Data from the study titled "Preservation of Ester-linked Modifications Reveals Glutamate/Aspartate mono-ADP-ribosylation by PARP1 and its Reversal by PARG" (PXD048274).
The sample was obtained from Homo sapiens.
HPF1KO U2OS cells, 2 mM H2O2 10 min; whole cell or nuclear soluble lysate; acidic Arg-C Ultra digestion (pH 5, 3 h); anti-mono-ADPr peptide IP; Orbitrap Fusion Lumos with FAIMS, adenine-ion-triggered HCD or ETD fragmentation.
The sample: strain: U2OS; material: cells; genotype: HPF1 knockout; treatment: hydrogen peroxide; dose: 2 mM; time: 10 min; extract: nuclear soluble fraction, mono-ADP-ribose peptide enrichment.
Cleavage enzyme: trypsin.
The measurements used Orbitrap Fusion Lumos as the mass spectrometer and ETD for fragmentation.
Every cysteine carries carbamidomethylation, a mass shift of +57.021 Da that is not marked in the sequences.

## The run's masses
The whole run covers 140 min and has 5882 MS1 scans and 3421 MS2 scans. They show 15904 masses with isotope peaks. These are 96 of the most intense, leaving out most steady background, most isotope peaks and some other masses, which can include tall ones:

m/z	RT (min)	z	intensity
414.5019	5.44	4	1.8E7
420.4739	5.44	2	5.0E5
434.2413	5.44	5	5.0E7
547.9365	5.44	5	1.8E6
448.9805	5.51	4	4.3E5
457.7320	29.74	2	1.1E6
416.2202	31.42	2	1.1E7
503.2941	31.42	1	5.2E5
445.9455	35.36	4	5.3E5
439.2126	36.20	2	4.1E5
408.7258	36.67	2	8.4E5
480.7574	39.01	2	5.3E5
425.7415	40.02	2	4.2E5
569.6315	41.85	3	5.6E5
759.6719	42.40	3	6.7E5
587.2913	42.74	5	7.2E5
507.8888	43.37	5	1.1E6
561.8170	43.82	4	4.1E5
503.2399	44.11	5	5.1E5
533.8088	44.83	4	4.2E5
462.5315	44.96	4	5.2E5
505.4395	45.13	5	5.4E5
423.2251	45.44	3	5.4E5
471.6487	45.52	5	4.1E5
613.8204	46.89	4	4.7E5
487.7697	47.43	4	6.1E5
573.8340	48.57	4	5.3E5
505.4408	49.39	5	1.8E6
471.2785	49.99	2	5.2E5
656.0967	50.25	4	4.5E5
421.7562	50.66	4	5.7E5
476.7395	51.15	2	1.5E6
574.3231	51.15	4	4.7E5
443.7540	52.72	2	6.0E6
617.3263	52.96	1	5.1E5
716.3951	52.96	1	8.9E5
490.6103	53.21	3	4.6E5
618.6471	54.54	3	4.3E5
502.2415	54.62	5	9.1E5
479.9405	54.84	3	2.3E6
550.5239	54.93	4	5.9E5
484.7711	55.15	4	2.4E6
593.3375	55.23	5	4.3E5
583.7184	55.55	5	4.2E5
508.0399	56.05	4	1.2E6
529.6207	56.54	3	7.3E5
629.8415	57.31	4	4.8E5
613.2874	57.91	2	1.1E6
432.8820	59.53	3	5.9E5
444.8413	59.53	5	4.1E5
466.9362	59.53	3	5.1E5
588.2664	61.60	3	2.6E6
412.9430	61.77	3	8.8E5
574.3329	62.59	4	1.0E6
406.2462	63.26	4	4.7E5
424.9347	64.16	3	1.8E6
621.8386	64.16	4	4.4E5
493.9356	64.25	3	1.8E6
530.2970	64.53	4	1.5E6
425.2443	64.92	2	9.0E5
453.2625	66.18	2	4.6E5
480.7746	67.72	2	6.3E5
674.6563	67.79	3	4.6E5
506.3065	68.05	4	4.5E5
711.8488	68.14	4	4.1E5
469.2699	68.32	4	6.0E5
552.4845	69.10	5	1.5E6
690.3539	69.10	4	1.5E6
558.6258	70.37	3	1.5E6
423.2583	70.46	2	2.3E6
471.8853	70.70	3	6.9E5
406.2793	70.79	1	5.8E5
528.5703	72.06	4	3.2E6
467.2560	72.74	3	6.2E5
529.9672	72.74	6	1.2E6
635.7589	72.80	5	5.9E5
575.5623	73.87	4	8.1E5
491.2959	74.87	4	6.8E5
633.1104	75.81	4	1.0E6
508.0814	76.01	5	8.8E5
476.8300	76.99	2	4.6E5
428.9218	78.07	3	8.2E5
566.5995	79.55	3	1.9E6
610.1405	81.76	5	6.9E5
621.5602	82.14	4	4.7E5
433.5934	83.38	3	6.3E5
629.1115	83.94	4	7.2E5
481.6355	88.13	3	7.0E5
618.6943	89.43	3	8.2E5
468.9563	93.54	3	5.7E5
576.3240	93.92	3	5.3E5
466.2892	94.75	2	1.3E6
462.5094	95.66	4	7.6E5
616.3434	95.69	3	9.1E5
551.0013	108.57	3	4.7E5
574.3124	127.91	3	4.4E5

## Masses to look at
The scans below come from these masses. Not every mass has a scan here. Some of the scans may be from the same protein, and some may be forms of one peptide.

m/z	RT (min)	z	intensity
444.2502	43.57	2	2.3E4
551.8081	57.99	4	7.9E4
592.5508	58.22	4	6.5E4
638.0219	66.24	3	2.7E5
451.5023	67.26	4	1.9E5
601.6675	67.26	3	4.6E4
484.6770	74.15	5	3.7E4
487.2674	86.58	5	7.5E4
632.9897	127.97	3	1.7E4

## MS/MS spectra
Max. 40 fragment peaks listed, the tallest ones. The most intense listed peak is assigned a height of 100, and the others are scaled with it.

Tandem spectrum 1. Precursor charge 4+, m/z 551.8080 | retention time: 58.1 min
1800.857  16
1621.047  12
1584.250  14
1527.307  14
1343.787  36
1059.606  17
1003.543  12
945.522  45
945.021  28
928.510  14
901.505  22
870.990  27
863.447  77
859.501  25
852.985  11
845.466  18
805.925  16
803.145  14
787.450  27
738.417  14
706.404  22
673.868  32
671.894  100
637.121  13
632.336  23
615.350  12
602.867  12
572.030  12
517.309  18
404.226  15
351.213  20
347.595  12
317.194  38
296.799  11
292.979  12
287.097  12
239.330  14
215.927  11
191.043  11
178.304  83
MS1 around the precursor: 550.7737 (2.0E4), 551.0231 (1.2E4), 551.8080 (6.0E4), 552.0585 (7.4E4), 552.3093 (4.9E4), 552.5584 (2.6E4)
Fragment ions: none
Best hit: unknown

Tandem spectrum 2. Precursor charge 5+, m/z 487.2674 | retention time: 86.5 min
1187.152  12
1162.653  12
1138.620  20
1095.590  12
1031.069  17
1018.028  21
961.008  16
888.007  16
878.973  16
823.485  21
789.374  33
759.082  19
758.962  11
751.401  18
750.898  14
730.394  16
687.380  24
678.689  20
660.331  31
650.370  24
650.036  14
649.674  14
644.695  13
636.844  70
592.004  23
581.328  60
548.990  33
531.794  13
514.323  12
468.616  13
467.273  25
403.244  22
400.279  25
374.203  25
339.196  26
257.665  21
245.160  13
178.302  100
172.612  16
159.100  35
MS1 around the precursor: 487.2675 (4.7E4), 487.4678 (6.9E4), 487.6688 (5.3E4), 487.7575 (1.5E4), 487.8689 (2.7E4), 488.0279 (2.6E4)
Fragment ions:
159.100	z1+
245.160	c2+
257.665	z4++
339.196	z5++
374.203	c3+
400.279	z3+
403.244	z6++
467.273	z7++
514.323	z4+
531.794	z8++
548.990	z13+++
581.328	z9++
592.004	z14+++
636.844	c11++
644.695	z16+++
660.331	c6+
678.689	c17+++
687.380	z17+++
730.394	z18+++
750.898	c13++
751.401	c13++ iso1
759.082	c19+++
789.374	c7+
878.973	c15++
1162.653	z9+H+
Best hit: LNEQASEEILKVEQKYNKLR
Est. probability: 99%
Protein: Protein SET (SET, Q01105)

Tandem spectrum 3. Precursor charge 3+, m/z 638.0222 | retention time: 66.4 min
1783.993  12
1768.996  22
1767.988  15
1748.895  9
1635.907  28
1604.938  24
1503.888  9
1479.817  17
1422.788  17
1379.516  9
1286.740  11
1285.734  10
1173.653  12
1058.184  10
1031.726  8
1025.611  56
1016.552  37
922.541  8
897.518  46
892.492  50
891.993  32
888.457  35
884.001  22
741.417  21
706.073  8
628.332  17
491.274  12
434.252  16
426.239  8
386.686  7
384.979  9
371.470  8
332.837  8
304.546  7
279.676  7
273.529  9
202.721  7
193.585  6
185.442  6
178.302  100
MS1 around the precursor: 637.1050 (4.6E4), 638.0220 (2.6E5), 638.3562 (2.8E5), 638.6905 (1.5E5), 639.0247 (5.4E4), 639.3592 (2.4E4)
Fragment ions:
434.252	z4+
491.274	z5+
628.332	z6+
741.417	z7+
884.001	z15++
888.457	c7+
891.993	c15++
892.492	c15++ iso1
897.518	z8+
1016.552	c8+
1025.611	z9+
1285.734	c10+
1286.740	c10+ iso1
1422.788	c11+
1479.817	c12+
1503.888	z13+H+
1604.938	z14+H+
1635.907	c14+
Best hit: EYTINIHKRIHGVGFK
Est. probability: 99%
Protein: Large ribosomal subunit protein eL31 (RPL31, P62899)

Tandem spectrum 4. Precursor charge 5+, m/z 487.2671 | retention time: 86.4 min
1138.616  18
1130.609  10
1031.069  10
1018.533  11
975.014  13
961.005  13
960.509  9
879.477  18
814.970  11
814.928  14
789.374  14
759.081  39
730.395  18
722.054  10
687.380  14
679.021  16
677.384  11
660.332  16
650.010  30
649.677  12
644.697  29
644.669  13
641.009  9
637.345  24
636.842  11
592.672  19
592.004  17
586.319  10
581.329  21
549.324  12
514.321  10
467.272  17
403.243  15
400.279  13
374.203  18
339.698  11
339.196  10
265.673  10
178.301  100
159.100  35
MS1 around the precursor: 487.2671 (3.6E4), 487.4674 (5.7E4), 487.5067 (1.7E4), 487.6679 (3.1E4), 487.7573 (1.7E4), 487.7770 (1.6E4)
Same precursor as scan 2 and at about the same time. The peaks in common include scan 2's z5++, z6++, z7++, z9++, z14+++, z16+++, z17+++ and z18+++.
Fragment ions:
159.100	z1+
339.196	z5++
374.203	c3+
400.279	z3+
403.243	z6++
467.272	z7++
514.321	z4+
581.329	z9++
586.319	c15+++
592.004	z14+++
636.842	c11++
644.697	z16+++
660.332	c6+
677.384	z5+
687.380	z17+++
730.395	z18+++
759.081	c19+++
789.374	c7+
814.928	c14++
960.509	c16++
961.005	c16++ iso1
Best hit: LNEQASEEILKVEQKYNKLR
Est. probability: 99%
Protein: Protein SET (SET, Q01105)

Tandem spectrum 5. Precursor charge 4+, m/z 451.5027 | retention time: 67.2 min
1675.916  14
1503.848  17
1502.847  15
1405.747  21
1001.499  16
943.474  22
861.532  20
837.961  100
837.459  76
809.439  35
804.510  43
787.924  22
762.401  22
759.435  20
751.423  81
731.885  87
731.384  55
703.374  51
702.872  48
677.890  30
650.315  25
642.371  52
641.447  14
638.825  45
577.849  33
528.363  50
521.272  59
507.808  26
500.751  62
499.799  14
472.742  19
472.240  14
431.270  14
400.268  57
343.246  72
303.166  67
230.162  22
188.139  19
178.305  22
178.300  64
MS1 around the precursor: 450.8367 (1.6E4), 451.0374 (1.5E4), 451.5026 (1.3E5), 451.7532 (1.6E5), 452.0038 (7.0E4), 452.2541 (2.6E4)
Fragment ions:
188.139	c2+
230.162	z2+
303.166	c3+
343.246	z3+
400.268	z4+
431.270	z8++
472.240	c8++
499.799	z9++
500.751	c9++
521.272	c5+
528.363	z5+
577.849	z10++
638.825	c11++
641.447	z6+
642.371	z11++
650.315	c6+
677.890	z12++
702.872	c12++
703.374	c12++ iso1
731.384	c13++
731.885	c13++ iso1
751.423	z13++
787.924	c14++
804.510	z7+
837.459	c15++
837.961	c15++ iso1
861.532	z8+
943.474	c8+
1502.847	z13+H+
1503.848	z13+H+ iso1
Best hit: AVDFAERHGYIKGIVK
Est. probability: 99%
Protein: Large ribosomal subunit protein uL2 (RPL8, P62917)

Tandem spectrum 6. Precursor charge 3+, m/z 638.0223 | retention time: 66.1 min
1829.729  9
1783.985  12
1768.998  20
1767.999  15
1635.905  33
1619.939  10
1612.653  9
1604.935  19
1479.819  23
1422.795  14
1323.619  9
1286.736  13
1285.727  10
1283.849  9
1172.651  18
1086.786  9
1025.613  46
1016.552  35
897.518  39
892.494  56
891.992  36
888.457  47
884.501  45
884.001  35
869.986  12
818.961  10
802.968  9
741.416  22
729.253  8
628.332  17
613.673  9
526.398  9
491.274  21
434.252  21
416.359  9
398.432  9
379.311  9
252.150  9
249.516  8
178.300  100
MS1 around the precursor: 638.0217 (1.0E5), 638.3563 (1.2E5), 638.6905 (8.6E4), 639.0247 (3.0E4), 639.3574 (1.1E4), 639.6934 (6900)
Same precursor as scan 3 and at about the same time. The peaks in common include that scan's c15++, z4+, z5+, z6+, z7+, z8+, z9+ and z15++.
Fragment ions:
434.252	z4+
491.274	z5+
628.332	z6+
741.416	z7+
884.001	z15++
884.501	z15++ iso1
888.457	c7+
891.992	c15++
892.494	c15++ iso1
897.518	z8+
1016.552	c8+
1025.613	z9+
1172.651	c9+
1285.727	c10+
1286.736	c10+ iso1
1422.795	c11+
1479.819	c12+
1604.935	z14+H+
1619.939	y14+
1635.905	c14+
1767.999	z15+H+
1768.998	z15+H+ iso1
Best hit: EYTINIHKRIHGVGFK
Est. probability: 99%
Protein: Large ribosomal subunit protein eL31 (RPL31, P62899)

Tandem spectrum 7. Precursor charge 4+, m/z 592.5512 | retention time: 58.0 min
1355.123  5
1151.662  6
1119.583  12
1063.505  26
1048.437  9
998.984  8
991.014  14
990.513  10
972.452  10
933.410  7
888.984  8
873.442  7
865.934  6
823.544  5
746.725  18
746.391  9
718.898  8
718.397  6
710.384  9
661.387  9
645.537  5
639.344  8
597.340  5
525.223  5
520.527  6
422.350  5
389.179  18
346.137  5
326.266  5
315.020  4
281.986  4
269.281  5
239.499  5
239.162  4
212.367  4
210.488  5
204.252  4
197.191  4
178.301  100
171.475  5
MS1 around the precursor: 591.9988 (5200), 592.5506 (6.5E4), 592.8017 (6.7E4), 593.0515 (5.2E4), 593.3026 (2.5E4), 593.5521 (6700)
Fragment ions:
389.179	z3+
639.344	c5+
710.384	c6+
718.397	c13++
718.898	c13++ iso1
746.391	c20+++
746.725	c20+++ iso1
933.410	z8+
990.513	c18++
991.014	c18++ iso1
1048.437	z9+
Best hit: LLEEHAKLQAAVDGPM[Oxidation]DKKEE
Est. probability: 90%
Protein: B-cell receptor-associated protein 31 (BCAP31, P51572)

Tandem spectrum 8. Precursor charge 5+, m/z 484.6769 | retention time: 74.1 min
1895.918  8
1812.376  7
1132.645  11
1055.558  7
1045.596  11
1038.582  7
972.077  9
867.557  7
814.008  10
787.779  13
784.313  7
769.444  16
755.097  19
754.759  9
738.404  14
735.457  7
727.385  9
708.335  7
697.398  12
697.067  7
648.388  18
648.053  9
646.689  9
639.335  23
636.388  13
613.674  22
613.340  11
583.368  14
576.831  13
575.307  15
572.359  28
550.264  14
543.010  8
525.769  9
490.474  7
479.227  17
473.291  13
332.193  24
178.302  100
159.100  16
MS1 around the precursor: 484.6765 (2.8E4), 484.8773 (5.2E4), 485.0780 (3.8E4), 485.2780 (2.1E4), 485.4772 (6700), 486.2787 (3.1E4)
Fragment ions: none
Best hit: unknown

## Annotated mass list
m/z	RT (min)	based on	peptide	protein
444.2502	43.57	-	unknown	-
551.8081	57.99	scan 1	unknown	-
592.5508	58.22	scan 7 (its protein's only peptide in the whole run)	LLEEHAKLQAAVDGPM[Oxidation]DKKEE	BCAP31 (rests on one peptide)
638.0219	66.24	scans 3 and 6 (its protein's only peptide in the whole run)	EYTINIHKRIHGVGFK	RPL31 (rests on one peptide)
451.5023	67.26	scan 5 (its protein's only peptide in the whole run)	AVDFAERHGYIKGIVK	RPL8 (rests on one peptide)
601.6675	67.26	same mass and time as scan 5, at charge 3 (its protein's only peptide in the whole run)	AVDFAERHGYIKGIVK	RPL8 (rests on one peptide)
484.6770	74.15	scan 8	unknown	-
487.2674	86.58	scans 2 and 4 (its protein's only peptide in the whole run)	LNEQASEEILKVEQKYNKLR	SET (rests on one peptide)
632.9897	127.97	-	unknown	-